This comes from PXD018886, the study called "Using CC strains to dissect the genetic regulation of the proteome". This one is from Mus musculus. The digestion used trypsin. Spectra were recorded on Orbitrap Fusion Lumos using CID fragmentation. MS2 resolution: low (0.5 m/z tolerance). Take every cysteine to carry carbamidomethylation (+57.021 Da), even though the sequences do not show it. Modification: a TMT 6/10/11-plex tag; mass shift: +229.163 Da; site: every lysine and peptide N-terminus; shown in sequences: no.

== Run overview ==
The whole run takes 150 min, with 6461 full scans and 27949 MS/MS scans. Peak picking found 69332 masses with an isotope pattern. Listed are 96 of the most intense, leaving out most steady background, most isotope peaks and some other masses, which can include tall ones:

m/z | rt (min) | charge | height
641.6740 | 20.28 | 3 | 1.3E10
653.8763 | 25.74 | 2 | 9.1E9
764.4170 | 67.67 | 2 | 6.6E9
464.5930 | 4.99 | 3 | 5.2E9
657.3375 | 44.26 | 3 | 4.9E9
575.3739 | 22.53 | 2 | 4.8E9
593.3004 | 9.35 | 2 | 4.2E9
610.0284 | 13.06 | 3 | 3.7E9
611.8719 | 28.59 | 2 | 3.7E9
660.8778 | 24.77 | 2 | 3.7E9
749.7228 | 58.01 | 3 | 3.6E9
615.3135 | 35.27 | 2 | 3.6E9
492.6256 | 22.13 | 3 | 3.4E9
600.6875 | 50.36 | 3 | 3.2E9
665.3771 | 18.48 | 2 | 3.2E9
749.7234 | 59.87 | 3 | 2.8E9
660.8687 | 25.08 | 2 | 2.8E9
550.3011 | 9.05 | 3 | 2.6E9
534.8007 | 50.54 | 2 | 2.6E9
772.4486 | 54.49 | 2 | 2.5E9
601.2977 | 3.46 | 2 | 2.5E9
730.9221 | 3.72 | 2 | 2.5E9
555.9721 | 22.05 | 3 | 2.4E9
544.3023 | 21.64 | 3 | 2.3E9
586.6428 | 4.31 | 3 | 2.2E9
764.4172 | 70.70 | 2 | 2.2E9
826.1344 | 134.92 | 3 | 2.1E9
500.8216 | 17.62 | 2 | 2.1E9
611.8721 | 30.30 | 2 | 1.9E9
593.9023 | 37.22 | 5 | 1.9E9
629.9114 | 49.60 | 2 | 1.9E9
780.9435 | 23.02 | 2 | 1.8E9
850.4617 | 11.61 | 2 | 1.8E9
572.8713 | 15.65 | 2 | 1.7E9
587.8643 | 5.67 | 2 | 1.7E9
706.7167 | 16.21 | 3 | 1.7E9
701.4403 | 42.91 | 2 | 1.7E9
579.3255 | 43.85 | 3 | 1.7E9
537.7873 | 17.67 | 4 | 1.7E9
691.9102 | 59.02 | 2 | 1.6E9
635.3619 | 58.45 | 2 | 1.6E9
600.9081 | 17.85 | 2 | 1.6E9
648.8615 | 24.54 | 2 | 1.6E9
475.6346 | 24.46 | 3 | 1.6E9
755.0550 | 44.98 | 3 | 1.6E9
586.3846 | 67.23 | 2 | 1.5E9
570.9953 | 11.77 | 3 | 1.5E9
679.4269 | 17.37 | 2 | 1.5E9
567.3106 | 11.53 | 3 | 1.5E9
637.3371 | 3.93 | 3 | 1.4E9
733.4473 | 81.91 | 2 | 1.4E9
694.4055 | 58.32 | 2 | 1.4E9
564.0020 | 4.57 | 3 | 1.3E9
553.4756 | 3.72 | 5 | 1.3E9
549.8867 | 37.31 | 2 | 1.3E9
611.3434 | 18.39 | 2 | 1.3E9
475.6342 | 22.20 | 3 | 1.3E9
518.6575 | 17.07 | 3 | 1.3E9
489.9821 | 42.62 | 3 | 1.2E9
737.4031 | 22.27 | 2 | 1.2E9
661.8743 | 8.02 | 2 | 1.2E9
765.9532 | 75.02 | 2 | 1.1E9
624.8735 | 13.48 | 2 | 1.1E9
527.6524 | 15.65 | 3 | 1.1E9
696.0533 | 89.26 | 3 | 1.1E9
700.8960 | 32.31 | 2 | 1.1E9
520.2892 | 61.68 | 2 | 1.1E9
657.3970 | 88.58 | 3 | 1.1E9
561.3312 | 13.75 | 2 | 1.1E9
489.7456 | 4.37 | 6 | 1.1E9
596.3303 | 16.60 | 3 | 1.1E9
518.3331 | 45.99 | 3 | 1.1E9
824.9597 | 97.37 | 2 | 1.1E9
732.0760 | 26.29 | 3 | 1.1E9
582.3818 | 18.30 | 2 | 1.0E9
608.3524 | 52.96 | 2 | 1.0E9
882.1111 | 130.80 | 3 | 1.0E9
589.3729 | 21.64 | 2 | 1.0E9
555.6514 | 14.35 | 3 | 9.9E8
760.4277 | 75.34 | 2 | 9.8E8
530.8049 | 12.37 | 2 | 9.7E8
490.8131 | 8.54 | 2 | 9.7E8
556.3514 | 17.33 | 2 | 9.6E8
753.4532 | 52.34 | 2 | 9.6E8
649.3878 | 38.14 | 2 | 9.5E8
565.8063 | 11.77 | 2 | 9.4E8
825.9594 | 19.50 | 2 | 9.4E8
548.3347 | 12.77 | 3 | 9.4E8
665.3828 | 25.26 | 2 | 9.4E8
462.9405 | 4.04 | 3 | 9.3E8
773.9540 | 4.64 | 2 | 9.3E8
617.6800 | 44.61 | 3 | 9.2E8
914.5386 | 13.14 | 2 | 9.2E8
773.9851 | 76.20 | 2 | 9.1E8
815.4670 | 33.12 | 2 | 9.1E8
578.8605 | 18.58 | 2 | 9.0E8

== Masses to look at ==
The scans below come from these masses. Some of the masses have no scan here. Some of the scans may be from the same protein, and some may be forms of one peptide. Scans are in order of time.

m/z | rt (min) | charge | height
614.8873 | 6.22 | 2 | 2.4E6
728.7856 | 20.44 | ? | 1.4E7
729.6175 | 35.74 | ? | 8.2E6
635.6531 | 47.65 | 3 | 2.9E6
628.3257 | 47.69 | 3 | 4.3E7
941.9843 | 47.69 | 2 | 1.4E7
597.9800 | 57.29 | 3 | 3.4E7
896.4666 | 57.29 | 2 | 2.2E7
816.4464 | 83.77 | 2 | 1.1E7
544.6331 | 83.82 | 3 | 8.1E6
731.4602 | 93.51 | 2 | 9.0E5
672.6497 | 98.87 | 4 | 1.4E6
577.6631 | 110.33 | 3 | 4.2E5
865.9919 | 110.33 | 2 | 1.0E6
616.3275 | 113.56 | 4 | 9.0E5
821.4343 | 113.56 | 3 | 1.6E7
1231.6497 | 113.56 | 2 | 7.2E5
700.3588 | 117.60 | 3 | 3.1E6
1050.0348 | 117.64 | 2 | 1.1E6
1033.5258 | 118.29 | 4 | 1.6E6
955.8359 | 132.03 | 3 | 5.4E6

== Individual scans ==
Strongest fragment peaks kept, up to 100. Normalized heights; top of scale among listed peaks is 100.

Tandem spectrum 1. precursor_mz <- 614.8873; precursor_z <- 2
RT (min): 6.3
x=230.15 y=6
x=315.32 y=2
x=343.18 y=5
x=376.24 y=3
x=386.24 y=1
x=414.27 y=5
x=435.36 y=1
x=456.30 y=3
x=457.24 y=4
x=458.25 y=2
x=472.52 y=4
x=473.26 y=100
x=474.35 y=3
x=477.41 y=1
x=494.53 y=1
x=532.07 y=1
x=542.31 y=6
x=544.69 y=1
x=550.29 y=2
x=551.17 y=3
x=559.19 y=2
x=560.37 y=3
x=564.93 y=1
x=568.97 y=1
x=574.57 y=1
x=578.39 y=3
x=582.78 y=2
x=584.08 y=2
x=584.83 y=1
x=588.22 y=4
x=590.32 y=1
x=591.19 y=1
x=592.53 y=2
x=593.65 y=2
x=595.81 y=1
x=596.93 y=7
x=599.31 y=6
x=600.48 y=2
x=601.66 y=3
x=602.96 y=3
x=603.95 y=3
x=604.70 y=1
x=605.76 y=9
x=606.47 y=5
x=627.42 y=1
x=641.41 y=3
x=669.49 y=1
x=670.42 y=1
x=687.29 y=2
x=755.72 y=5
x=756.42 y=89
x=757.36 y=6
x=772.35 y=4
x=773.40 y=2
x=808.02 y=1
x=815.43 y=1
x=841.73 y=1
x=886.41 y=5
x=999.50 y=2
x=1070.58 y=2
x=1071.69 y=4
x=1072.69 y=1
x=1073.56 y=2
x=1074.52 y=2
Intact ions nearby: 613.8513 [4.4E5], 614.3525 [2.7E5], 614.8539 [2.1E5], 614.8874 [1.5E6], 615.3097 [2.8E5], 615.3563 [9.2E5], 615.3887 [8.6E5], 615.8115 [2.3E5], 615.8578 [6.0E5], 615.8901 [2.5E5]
Ion assignments: 376.24 [y1 +K], 473.26 [y2 +P], 588.22 [y3 +D], 687.29 [y4 +V], 886.41 [y6 +AQ], 343.18 [b1 +L], 414.27 [b2 +A], 542.31 [b3 +Q], 641.41 [b4 +V], 756.42 [b5 +D], 456.30 [y2-NH3], 605.76 [precursor-H2O 2+], 474.35 [y2 13C], 757.36 [b5 13C]
Putative peptide: LAQVDPK, confident, 99%
From: START domain-containing protein 10 (Stard10, Q9JMD3)

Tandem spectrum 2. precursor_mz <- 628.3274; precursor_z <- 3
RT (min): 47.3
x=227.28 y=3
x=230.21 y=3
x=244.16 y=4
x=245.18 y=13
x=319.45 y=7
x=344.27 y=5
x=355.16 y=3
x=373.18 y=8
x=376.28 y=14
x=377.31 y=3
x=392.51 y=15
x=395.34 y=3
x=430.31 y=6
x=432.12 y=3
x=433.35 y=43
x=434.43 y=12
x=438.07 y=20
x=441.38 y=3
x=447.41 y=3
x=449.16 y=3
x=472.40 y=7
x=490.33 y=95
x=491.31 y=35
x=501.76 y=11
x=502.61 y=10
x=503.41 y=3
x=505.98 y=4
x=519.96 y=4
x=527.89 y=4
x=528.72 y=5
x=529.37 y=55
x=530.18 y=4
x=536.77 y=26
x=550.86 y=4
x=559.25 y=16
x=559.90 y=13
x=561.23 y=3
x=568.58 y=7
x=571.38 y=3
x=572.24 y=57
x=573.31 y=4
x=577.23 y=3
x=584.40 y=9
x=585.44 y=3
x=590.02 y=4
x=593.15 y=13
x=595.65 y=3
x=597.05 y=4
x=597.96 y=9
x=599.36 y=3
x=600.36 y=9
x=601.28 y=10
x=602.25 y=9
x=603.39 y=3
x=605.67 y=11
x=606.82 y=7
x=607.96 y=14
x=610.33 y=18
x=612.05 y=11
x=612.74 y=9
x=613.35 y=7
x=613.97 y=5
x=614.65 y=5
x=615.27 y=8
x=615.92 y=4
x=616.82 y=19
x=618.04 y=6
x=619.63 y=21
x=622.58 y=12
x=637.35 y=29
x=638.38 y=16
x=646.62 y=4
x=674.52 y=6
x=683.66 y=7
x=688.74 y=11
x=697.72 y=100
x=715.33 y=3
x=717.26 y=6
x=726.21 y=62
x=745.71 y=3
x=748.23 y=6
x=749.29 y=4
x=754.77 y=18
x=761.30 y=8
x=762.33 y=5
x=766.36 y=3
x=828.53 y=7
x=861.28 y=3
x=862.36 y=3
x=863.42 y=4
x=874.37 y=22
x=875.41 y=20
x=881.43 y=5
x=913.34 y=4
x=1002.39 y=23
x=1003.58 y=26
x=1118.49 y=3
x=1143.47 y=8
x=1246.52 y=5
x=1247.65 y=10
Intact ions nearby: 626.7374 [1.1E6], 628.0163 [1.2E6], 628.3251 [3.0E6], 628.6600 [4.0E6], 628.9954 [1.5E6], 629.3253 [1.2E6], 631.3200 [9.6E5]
Ion assignments: 376.28 [y1 +K], 433.35 [y2 +G], 490.33 [y3 +G], 637.35 [y4 +F], 766.36 [y5 +E], 881.43 [y6 +D], 441.38 [y6 2+], 601.28 [b3 +LEE], 761.30 [b4 +C], 874.37 [b5 +I], 1002.39 [b6 +Q], 501.76 [b6 2+], 559.25 [b7 2+ +D], 1246.52 [b8 +E], 697.72 [b9 2+ +F], 726.21 [b10 2+ +G], 754.77 [b11 2+ +G], 622.58 [precursor-H2O 3+], 377.31 [y1 13C], 434.43 [y2 13C], 491.31 [y3 13C], 638.38 [y4 13C]
Putative peptide: LEECIQDEFGGK, confident, 99%
From: Regulator of microtubule dynamics protein 2 (Rmdn2, Q8BSE0)

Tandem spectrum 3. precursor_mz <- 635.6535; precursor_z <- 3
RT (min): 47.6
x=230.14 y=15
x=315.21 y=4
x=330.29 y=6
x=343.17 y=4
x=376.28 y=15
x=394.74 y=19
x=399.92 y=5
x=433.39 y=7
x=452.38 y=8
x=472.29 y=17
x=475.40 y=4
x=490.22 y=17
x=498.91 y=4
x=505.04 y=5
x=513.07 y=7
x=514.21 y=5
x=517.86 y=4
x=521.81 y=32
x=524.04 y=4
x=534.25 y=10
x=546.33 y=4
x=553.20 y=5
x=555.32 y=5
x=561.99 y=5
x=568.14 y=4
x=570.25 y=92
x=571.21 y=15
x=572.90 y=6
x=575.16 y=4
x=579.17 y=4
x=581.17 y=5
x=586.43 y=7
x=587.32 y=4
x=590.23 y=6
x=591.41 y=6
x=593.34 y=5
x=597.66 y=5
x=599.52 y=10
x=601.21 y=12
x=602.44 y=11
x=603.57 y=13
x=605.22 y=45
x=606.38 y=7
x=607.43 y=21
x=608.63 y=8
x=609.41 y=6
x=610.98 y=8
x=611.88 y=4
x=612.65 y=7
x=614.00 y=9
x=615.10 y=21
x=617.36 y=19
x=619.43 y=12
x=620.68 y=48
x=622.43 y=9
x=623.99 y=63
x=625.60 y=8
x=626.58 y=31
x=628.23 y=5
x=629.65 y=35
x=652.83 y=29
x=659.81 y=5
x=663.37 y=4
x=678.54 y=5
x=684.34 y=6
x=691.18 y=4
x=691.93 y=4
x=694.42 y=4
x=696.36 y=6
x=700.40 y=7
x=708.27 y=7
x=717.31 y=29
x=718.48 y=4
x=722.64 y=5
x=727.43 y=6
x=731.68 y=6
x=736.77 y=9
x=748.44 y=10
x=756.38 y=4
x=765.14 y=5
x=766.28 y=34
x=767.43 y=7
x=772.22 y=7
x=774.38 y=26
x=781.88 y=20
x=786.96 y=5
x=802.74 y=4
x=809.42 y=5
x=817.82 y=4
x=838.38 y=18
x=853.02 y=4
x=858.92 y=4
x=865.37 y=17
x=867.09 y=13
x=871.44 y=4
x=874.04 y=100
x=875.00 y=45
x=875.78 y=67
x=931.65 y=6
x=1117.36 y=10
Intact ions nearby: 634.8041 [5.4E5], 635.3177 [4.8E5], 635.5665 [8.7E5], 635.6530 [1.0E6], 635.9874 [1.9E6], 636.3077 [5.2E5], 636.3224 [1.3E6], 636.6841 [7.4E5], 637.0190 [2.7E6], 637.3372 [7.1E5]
Ion assignments: no ion series assigned
Putative peptide: no reliable match

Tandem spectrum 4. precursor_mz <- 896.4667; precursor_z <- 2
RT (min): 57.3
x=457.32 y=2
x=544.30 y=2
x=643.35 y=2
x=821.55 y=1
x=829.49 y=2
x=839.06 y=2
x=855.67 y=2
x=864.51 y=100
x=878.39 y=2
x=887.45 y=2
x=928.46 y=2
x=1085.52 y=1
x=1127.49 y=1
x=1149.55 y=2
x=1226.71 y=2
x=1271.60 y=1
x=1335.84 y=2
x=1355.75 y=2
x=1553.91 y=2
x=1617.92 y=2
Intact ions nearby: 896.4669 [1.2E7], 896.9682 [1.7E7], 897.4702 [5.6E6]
Ion assignments: 864.51 [y7], 1149.55 [y9 +WV], 457.32 [b3 +AGV], 544.30 [b4 +S], 829.49 [b6 +VW], 1226.71 [b10], 1355.75 [b11 +E], 887.45 [precursor-H2O 2+]
Putative peptide: AGVSVWVQAVEM(+15.99)DR, confident, 99%
From: START domain-containing protein 10 (Stard10, Q9JMD3)

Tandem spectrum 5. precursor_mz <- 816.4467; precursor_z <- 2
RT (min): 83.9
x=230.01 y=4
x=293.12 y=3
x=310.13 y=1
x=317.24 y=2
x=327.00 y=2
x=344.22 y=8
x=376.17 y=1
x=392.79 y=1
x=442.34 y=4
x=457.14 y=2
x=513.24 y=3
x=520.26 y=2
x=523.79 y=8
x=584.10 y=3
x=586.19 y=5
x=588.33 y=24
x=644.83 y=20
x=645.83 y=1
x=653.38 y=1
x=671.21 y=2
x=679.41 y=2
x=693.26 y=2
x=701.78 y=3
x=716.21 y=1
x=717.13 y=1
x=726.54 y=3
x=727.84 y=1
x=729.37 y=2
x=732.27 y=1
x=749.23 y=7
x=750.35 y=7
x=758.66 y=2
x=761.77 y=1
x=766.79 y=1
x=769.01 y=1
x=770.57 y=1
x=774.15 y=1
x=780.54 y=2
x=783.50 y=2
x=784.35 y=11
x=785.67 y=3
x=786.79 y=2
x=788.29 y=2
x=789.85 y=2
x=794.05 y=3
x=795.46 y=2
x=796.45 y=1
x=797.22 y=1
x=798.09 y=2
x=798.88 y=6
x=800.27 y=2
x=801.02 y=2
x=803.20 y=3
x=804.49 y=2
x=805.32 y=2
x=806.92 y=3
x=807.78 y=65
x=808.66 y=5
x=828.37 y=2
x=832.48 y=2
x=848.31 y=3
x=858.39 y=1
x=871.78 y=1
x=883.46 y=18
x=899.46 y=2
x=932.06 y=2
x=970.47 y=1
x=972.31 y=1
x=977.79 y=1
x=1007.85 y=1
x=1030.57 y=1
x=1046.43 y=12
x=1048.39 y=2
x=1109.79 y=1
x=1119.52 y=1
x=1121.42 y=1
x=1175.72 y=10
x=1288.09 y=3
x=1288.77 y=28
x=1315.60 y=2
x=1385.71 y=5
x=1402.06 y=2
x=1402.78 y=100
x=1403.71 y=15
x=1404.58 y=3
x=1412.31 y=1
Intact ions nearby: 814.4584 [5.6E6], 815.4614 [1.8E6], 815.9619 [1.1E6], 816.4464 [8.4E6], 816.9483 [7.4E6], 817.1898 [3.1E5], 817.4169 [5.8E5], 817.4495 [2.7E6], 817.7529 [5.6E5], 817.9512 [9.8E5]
Ion assignments: 230.01 [y2 +PN], 344.22 [y3 +N], 586.19 [y5 +EL], 749.23 [y6 +Y], 848.31 [y7 +V], 317.24 [b1 +S], 513.24 [b3 +PV], 671.21 [b5 +AS], 784.35 [b6 +I], 883.46 [b7 +V], 1046.43 [b8 +Y], 1175.72 [b9 +E], 1288.77 [b10 +L], 1402.78 [b11 +N], 1385.71 [b11-NH3], 807.78 [precursor-H2O 2+], 1403.71 [b11 13C]
Putative peptide: SPVASIVYELNPN, confident, 99%
From: Asparagine--tRNA ligase, cytoplasmic (Nars1, Q8BP47)

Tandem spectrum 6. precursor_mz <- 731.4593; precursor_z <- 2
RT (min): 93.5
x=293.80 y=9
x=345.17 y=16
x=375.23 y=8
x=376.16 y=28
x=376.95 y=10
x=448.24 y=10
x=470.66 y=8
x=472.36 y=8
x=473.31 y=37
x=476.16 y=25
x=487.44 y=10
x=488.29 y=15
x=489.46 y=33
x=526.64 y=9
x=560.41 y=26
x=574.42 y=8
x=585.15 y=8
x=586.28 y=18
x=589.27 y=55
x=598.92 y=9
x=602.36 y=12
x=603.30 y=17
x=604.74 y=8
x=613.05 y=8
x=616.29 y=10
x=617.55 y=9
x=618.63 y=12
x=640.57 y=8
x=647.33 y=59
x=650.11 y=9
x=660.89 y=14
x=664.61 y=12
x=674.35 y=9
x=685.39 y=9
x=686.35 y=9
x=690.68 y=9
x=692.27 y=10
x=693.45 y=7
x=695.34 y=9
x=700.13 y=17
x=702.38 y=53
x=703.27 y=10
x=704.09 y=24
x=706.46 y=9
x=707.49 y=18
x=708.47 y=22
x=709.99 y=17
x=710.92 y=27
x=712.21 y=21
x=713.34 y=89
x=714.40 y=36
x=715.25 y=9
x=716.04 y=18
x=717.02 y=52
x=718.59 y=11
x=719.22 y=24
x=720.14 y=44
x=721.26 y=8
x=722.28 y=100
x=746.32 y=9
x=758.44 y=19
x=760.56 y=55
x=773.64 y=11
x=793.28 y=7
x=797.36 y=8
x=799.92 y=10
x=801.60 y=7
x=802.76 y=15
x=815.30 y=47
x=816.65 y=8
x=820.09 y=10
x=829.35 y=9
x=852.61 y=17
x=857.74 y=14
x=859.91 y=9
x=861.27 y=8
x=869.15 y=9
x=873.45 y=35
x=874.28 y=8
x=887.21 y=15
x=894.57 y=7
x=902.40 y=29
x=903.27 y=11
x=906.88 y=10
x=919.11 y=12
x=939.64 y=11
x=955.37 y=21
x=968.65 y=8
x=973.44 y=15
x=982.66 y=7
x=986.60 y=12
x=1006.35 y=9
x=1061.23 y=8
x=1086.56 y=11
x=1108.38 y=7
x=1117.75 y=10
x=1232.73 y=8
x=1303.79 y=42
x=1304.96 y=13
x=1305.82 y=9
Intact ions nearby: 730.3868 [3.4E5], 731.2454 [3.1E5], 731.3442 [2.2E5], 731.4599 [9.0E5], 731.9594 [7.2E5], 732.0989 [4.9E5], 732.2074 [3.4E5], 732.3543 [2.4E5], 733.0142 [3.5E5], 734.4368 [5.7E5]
Ion assignments: 376.16 [y1 +K], 489.46 [y2 +L], 560.41 [y3 +A], 647.33 [y4 +S], 760.56 [y5 +L], 873.45 [y6 +I], 986.60 [y7 +L], 1117.75 [y8 +M], 345.17 [b1 +D], 476.16 [b2 +M], 589.27 [b3 +L], 702.38 [b4 +I], 815.30 [b5 +L], 902.40 [b6 +S], 973.44 [b7 +A], 1086.56 [b8 +L], 472.36 [y2-NH3], 968.65 [y7-H2O], 797.36 [b5-H2O], 448.24 [a2], 722.28 [precursor-H2O 2+], 703.27 [b4 13C], 874.28 [y6 13C], 903.27 [b6 13C]
Putative peptide: DMLILSALK, confident, 99%
From: Interferon-induced protein 44 (Ifi44, Q8BV66)

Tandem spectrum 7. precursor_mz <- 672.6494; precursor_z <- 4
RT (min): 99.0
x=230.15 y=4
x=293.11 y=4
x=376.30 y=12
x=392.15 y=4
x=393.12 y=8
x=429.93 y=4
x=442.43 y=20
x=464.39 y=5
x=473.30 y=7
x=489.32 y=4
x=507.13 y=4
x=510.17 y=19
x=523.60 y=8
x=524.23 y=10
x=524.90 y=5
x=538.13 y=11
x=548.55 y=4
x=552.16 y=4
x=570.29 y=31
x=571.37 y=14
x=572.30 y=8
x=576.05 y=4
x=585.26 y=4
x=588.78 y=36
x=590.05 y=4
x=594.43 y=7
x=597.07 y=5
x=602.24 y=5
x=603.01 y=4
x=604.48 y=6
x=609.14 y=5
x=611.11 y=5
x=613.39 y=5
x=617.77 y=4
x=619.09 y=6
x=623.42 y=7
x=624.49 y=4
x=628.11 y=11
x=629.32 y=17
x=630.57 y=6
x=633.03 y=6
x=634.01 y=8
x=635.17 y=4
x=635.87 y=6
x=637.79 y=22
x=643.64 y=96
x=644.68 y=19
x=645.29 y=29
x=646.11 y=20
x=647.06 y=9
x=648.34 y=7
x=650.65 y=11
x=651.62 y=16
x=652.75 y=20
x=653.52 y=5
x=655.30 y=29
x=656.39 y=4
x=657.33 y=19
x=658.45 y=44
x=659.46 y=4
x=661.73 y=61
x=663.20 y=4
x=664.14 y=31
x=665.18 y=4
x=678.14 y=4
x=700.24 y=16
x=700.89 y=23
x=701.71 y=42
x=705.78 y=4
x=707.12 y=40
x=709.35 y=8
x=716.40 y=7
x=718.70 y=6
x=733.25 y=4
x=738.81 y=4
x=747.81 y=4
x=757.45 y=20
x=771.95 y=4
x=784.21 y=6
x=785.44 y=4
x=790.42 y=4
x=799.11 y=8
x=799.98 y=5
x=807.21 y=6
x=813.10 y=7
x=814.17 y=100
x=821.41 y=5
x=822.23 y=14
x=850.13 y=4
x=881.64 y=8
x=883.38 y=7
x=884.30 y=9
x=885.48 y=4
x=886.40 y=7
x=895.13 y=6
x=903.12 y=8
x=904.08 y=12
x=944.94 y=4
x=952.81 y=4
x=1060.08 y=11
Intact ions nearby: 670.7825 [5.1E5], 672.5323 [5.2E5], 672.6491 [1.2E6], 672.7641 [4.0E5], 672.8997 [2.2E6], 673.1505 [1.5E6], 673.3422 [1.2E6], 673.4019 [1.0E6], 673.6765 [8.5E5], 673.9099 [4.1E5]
Ion assignments: 376.30 [y1 +K], 473.30 [y2 +P], 570.29 [y3 +P], 538.13 [y5 2+ +FK], 643.64 [y7 2+ +PN], 757.45 [y9 2+ +LN], 903.12 [y11 2+ +YE], 442.43 [b7 2+], 588.78 [b9 2+ +YE], 645.29 [b10 2+ +L], 701.71 [b11 2+ +N], 1060.08 [b15 2+], 571.37 [y3 13C]
Putative peptide: SPVASIVYELNPNFKPPK, confident, 99%
From: Asparagine--tRNA ligase, cytoplasmic (Nars1, Q8BP47)

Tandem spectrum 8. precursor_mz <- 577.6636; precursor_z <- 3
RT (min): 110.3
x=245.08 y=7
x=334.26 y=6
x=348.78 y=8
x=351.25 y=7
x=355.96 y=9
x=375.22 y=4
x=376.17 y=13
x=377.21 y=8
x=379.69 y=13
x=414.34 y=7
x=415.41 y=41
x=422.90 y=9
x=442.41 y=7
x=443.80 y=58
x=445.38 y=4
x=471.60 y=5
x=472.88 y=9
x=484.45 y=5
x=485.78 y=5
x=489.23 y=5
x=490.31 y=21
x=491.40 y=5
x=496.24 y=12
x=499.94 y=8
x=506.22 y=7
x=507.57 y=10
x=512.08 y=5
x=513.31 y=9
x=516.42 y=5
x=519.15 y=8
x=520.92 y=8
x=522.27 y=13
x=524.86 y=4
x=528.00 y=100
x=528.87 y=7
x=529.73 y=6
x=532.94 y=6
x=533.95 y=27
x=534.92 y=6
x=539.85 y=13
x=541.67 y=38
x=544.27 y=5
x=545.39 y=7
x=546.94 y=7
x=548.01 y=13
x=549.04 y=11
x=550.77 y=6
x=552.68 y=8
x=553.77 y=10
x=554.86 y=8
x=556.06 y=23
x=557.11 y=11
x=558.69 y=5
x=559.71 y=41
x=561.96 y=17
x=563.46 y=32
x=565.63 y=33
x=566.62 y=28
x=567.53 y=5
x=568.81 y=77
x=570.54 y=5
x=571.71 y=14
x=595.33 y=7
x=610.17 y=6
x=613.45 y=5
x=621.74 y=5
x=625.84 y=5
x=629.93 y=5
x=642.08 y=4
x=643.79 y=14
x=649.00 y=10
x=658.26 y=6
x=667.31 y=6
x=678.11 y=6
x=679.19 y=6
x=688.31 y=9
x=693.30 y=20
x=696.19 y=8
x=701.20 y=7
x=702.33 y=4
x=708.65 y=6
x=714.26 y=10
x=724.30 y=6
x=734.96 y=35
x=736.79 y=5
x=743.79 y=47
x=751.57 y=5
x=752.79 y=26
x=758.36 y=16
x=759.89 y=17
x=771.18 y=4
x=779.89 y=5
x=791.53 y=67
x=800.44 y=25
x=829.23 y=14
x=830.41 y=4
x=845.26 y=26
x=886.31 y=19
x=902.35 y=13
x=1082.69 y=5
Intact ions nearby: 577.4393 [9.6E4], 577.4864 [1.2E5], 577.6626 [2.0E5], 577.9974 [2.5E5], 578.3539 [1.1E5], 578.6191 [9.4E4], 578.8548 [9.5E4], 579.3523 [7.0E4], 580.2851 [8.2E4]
Ion assignments: 245.08 [y2 +LL], 649.00 [y6], 845.26 [y8 +PV], 902.35 [y9 +G], 701.20 [b4], 758.36 [b5 +G], 829.23 [b6 +A], 886.31 [b7 +G], 443.80 [b7 2+], 541.67 [b9 2+ +PV], 643.79 [b11 2+ +GM(+15.99)], 693.30 [b12 2+ +V], 743.79 [b13 2+ +T], 800.44 [b14 2+ +L], 734.96 [b13-H2O 2+], 791.53 [b14-H2O 2+], 513.31 [a3], 571.71 [precursor-H2O 3+], 830.41 [b6 13C]
Putative peptide: VLVCGAGPVGM(+15.99)VTLL, probable, 90%
From: Sorbitol dehydrogenase (Sord, Q64442)

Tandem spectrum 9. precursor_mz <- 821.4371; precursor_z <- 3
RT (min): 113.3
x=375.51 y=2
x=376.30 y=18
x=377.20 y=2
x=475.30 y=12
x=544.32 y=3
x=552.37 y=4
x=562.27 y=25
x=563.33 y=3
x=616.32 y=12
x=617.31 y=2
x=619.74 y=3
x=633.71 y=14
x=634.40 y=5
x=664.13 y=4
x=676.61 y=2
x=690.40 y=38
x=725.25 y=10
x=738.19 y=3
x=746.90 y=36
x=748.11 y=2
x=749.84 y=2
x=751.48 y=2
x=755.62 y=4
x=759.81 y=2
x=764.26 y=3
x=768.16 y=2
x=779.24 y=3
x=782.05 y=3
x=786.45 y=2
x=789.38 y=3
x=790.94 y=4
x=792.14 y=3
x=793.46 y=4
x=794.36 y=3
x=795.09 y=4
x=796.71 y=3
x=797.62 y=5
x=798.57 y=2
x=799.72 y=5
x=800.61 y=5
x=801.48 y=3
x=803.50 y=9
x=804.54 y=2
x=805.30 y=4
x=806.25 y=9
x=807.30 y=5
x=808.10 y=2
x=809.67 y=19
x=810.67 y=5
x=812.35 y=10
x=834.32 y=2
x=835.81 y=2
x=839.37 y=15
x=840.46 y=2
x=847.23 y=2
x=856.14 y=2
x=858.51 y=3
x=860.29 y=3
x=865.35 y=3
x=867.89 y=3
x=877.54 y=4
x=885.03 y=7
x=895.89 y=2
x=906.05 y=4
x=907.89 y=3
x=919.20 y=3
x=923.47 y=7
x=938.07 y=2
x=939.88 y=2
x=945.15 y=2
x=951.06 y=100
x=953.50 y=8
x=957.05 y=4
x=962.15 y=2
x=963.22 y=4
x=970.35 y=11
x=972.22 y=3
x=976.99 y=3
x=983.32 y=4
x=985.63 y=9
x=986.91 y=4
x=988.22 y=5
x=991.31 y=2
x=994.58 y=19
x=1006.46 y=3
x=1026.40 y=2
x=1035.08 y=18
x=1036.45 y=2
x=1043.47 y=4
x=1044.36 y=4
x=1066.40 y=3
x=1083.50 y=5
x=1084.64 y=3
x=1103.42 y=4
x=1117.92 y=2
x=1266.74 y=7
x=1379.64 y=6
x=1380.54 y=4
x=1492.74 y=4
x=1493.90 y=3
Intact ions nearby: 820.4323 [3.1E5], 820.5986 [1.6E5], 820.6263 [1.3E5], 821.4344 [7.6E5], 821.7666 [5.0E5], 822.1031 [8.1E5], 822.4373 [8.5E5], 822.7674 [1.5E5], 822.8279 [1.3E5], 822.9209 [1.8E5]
Ion assignments: 376.30 [y1 +K], 475.30 [y2 +V], 562.27 [y3 +S], 725.25 [y4 +Y], 839.37 [y5 +N], 1083.50 [y7 +IM], 616.32 [b3 +SWL], 1103.42 [b8], 633.71 [b9 2+ +Y], 1379.64 [b10 +I], 690.40 [b10 2+], 1492.74 [b11 +I], 746.90 [b11 2+], 812.35 [b12 2+ +M], 951.06 [b14 2+ +NY], 994.58 [b15 2+ +S], 544.32 [y3-H2O], 803.50 [b12-H2O 2+], 985.63 [b15-H2O 2+], 1035.08 [b16-H2O 2+], 970.35 [y6 or b7-H2O], 377.20 [y1 13C], 563.33 [y3 13C], 617.31 [b3 13C], 840.46 [y5 13C], 1084.64 [y7 13C], 1380.54 [b10 13C], 1493.90 [b11 13C]
Putative peptide: SWLPM(+15.99)GADYIIMNYSVK, confident, 99%
From: START domain-containing protein 10 (Stard10, Q9JMD3)

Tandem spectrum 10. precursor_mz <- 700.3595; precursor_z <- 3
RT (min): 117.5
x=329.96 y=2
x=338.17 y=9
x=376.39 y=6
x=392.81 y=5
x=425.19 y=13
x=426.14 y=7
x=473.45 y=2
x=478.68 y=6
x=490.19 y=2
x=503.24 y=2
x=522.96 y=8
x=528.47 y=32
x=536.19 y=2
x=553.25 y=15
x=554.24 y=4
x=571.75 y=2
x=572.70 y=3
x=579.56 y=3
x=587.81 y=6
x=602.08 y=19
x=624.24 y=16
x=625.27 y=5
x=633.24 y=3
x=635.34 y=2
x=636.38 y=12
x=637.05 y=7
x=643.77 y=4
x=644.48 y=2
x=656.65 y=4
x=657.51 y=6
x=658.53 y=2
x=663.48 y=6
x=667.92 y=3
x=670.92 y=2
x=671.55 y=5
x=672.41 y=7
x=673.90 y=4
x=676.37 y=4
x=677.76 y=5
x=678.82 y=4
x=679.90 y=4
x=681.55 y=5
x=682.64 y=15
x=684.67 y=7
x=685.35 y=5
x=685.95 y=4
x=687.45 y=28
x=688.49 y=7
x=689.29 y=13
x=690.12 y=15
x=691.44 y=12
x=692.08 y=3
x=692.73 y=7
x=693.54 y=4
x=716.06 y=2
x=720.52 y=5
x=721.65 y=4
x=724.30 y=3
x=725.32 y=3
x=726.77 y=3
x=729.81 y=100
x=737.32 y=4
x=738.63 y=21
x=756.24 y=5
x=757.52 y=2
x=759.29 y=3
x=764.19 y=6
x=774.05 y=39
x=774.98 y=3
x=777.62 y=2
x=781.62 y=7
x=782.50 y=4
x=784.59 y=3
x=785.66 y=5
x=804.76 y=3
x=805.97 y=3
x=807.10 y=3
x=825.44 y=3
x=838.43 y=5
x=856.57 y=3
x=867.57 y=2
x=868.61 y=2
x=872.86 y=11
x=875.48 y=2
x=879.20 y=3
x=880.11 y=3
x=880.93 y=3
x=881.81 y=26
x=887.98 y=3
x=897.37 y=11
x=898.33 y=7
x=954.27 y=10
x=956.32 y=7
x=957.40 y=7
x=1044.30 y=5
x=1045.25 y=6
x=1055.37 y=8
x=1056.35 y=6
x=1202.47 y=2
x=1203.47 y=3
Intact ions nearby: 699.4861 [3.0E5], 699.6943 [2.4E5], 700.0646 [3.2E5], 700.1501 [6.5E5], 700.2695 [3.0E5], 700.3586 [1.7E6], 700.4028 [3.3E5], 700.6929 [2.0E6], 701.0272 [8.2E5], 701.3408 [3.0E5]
Ion assignments: 338.17 [y2 +YR], 425.19 [y3 +S], 553.25 [y4 +Q], 624.24 [y5 +A], 737.32 [y6 +I], 897.37 [y7 +C], 522.96 [y8 2+ +F], 503.24 [b2 +CL], 528.47 [b8 2+], 602.08 [b9 2+ +F], 738.63 [b11 2+ +CI], 774.05 [b12 2+ +A], 881.81 [b14 2+ +QS], 729.81 [b11-H2O 2+], 872.86 [b14-H2O 2+ or b14-NH3 2+], 554.24 [y4 13C], 625.27 [y5 13C], 898.33 [y7 13C]
Putative peptide: CLPALGDVFCIAQSYR, probable, 90%
From: Asparagine--tRNA ligase, cytoplasmic (Nars1, Q8BP47)

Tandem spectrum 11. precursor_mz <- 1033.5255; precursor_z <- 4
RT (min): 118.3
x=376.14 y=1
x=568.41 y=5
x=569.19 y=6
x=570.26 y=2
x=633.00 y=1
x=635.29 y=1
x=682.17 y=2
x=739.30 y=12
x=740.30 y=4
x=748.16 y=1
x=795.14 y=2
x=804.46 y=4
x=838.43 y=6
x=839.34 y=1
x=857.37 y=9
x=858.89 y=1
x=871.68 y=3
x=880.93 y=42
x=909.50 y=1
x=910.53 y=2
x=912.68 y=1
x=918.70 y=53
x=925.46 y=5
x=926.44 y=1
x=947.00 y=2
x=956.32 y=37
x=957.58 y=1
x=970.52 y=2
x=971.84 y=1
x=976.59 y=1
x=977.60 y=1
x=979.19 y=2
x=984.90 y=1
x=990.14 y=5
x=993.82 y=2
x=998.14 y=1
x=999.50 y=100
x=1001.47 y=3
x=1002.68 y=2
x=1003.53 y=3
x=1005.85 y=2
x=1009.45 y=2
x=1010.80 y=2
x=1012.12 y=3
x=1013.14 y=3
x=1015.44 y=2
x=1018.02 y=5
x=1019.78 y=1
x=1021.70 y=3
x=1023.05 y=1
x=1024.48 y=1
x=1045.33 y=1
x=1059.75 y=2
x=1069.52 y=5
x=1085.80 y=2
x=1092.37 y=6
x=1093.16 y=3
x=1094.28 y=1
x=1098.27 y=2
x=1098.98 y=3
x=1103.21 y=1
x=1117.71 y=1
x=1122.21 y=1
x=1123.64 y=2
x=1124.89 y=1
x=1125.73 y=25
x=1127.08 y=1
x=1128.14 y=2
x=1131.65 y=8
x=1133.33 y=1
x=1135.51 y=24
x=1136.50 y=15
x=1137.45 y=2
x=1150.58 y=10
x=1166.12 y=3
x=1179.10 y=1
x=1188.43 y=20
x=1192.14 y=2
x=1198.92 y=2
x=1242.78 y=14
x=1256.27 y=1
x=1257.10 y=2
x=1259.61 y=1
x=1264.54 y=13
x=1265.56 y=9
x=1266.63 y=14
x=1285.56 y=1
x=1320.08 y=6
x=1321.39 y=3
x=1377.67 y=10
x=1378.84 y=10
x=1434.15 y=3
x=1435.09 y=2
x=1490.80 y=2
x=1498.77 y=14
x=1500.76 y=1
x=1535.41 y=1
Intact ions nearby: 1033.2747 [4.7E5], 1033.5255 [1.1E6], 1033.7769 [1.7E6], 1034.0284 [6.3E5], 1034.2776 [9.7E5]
Ion assignments: 569.19 [y4], 682.17 [y5 +I], 739.30 [y6 +G], 838.43 [y7 +V], 925.46 [y8 +S], 1135.51 [y10 +PL], 568.41 [y10 2+], 1264.54 [y11 +E], 1377.67 [y12 +I], 804.46 [b9 2+], 910.53 [b11 2+ +PD], 1192.14 [b16 2+], 857.37 [b18 3+ +EG], 880.93 [b19 3+ +A], 918.70 [b20 3+ +L], 1434.15 [b21 2+ +I], 999.50 [b22 3+ +E], 1150.58 [b27 3+], 956.32 [b21 3+ or b6-H2O], 570.26 [y4 13C], 740.30 [y6 13C], 839.34 [y7 13C], 926.44 [y8 13C], 1136.50 [y10 13C], 1265.56 [y11 13C], 1378.84 [y12 13C]
Putative peptide: HNADFCYKLPDSVTFEEGALIEPLSVGIYACR selected as M+1, probable, 95%
From: Sorbitol dehydrogenase (Sord, Q64442)

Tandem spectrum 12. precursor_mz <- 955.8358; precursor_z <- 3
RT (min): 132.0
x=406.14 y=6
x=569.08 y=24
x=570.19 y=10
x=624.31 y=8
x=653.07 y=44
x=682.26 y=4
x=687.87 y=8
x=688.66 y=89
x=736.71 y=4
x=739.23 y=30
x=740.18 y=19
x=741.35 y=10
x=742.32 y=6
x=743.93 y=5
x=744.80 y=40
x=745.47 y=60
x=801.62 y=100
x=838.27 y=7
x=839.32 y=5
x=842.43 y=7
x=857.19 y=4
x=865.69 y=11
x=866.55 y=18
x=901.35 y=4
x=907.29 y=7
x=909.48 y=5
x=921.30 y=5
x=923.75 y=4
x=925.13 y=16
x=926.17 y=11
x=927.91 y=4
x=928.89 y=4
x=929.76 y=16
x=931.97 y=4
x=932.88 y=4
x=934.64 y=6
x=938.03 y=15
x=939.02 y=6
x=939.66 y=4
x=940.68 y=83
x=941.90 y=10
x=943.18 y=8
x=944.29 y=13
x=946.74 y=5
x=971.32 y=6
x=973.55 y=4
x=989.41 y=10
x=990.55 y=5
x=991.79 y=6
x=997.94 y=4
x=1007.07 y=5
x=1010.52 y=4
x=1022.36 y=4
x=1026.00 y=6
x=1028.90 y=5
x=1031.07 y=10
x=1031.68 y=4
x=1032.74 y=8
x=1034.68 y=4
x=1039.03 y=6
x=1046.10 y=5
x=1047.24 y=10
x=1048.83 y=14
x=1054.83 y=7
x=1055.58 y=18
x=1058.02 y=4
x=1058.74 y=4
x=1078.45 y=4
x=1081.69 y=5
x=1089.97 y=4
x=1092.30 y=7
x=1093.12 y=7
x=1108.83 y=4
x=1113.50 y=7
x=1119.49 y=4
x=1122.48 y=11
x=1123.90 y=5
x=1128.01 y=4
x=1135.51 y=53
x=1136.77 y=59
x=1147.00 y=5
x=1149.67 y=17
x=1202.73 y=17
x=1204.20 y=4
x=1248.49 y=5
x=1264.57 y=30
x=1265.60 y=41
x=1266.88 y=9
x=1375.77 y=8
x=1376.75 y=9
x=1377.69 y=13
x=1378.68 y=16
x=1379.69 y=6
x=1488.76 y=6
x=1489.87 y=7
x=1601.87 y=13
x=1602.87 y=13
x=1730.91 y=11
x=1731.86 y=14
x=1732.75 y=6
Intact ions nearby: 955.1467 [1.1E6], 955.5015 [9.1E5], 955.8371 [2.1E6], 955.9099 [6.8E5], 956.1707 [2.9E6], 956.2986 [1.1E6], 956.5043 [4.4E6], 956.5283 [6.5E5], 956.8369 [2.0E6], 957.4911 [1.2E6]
Ion assignments: 406.14 [y3 +ACR], 569.08 [y4 +Y], 682.26 [y5 +I], 739.23 [y6 +G], 838.27 [y7 +V], 925.13 [y8 +S], 1135.51 [y10 +PL], 1264.57 [y11 +E], 1377.69 [y12 +I], 842.43 [b6], 989.41 [b7 +F], 653.07 [b10 2+ +EEG], 1375.77 [b11 +A], 1488.76 [b12 +L], 744.80 [b12 2+], 1601.87 [b13 +I], 801.62 [b13 2+], 1730.91 [b14 +E], 907.29 [y8-H2O], 624.31 [b4-H2O or b9 2+], 570.19 [y4 13C], 839.32 [y7 13C], 926.17 [y8 13C], 990.55 [b7 13C], 1602.87 [b13 13C], 1731.86 [b14 13C]
Putative peptide: LPDSVTFEEGALIEPLSVGIYACR, confident, 99%
From: Sorbitol dehydrogenase (Sord, Q64442)

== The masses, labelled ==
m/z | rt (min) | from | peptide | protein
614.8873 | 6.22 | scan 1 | LAQVDPK | Stard10
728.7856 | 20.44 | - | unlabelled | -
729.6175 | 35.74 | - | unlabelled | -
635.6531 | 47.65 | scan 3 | unlabelled | -
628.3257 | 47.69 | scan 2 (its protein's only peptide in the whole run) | LEECIQDEFGGK | Rmdn2 (rests on one peptide)
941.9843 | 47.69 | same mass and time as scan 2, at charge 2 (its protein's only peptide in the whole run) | LEECIQDEFGGK | Rmdn2 (rests on one peptide)
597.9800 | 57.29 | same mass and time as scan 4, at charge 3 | AGVSVWVQAVEM(+15.99)DR | Stard10
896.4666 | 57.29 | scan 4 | AGVSVWVQAVEM(+15.99)DR | Stard10
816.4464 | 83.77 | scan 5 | SPVASIVYELNPN | Nars1
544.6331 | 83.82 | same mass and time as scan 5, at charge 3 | SPVASIVYELNPN | Nars1
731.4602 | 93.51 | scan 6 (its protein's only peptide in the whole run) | DMLILSALK | Ifi44 (rests on one peptide)
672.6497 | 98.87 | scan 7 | SPVASIVYELNPNFKPPK | Nars1
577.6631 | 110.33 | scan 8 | VLVCGAGPVGM(+15.99)VTLL | Sord
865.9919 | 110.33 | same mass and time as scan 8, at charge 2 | VLVCGAGPVGM(+15.99)VTLL | Sord
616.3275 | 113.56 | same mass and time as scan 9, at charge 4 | SWLPM(+15.99)GADYIIMNYSVK | Stard10
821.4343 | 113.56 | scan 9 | SWLPM(+15.99)GADYIIMNYSVK | Stard10
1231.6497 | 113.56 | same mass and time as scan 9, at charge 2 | SWLPM(+15.99)GADYIIMNYSVK | Stard10
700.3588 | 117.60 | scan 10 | CLPALGDVFCIAQSYR | Nars1
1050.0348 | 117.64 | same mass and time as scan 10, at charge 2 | CLPALGDVFCIAQSYR | Nars1
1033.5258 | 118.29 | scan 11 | HNADFCYKLPDSVTFEEGALIEPLSVGIYACR selected as M+1 | Sord
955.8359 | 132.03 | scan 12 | LPDSVTFEEGALIEPLSVGIYACR | Sord

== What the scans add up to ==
- Scans 1, 4 and 9: 3 peptides of START domain-containing protein 10 (Stard10, Q9JMD3). These scans cover residues 50-63, 135-151 and 186-192 of its 291 residues.
- Scans 5, 7 and 10: 3 peptides of Asparagine--tRNA ligase, cytoplasmic (Nars1, Q8BP47). These scans cover residues 318-333 and 379-396 of its 559 residues.
- Scans 8, 11 and 12: 3 peptides of Sorbitol dehydrogenase (Sord, Q64442). These scans cover residues 135-166 and 176-190 of its 357 residues.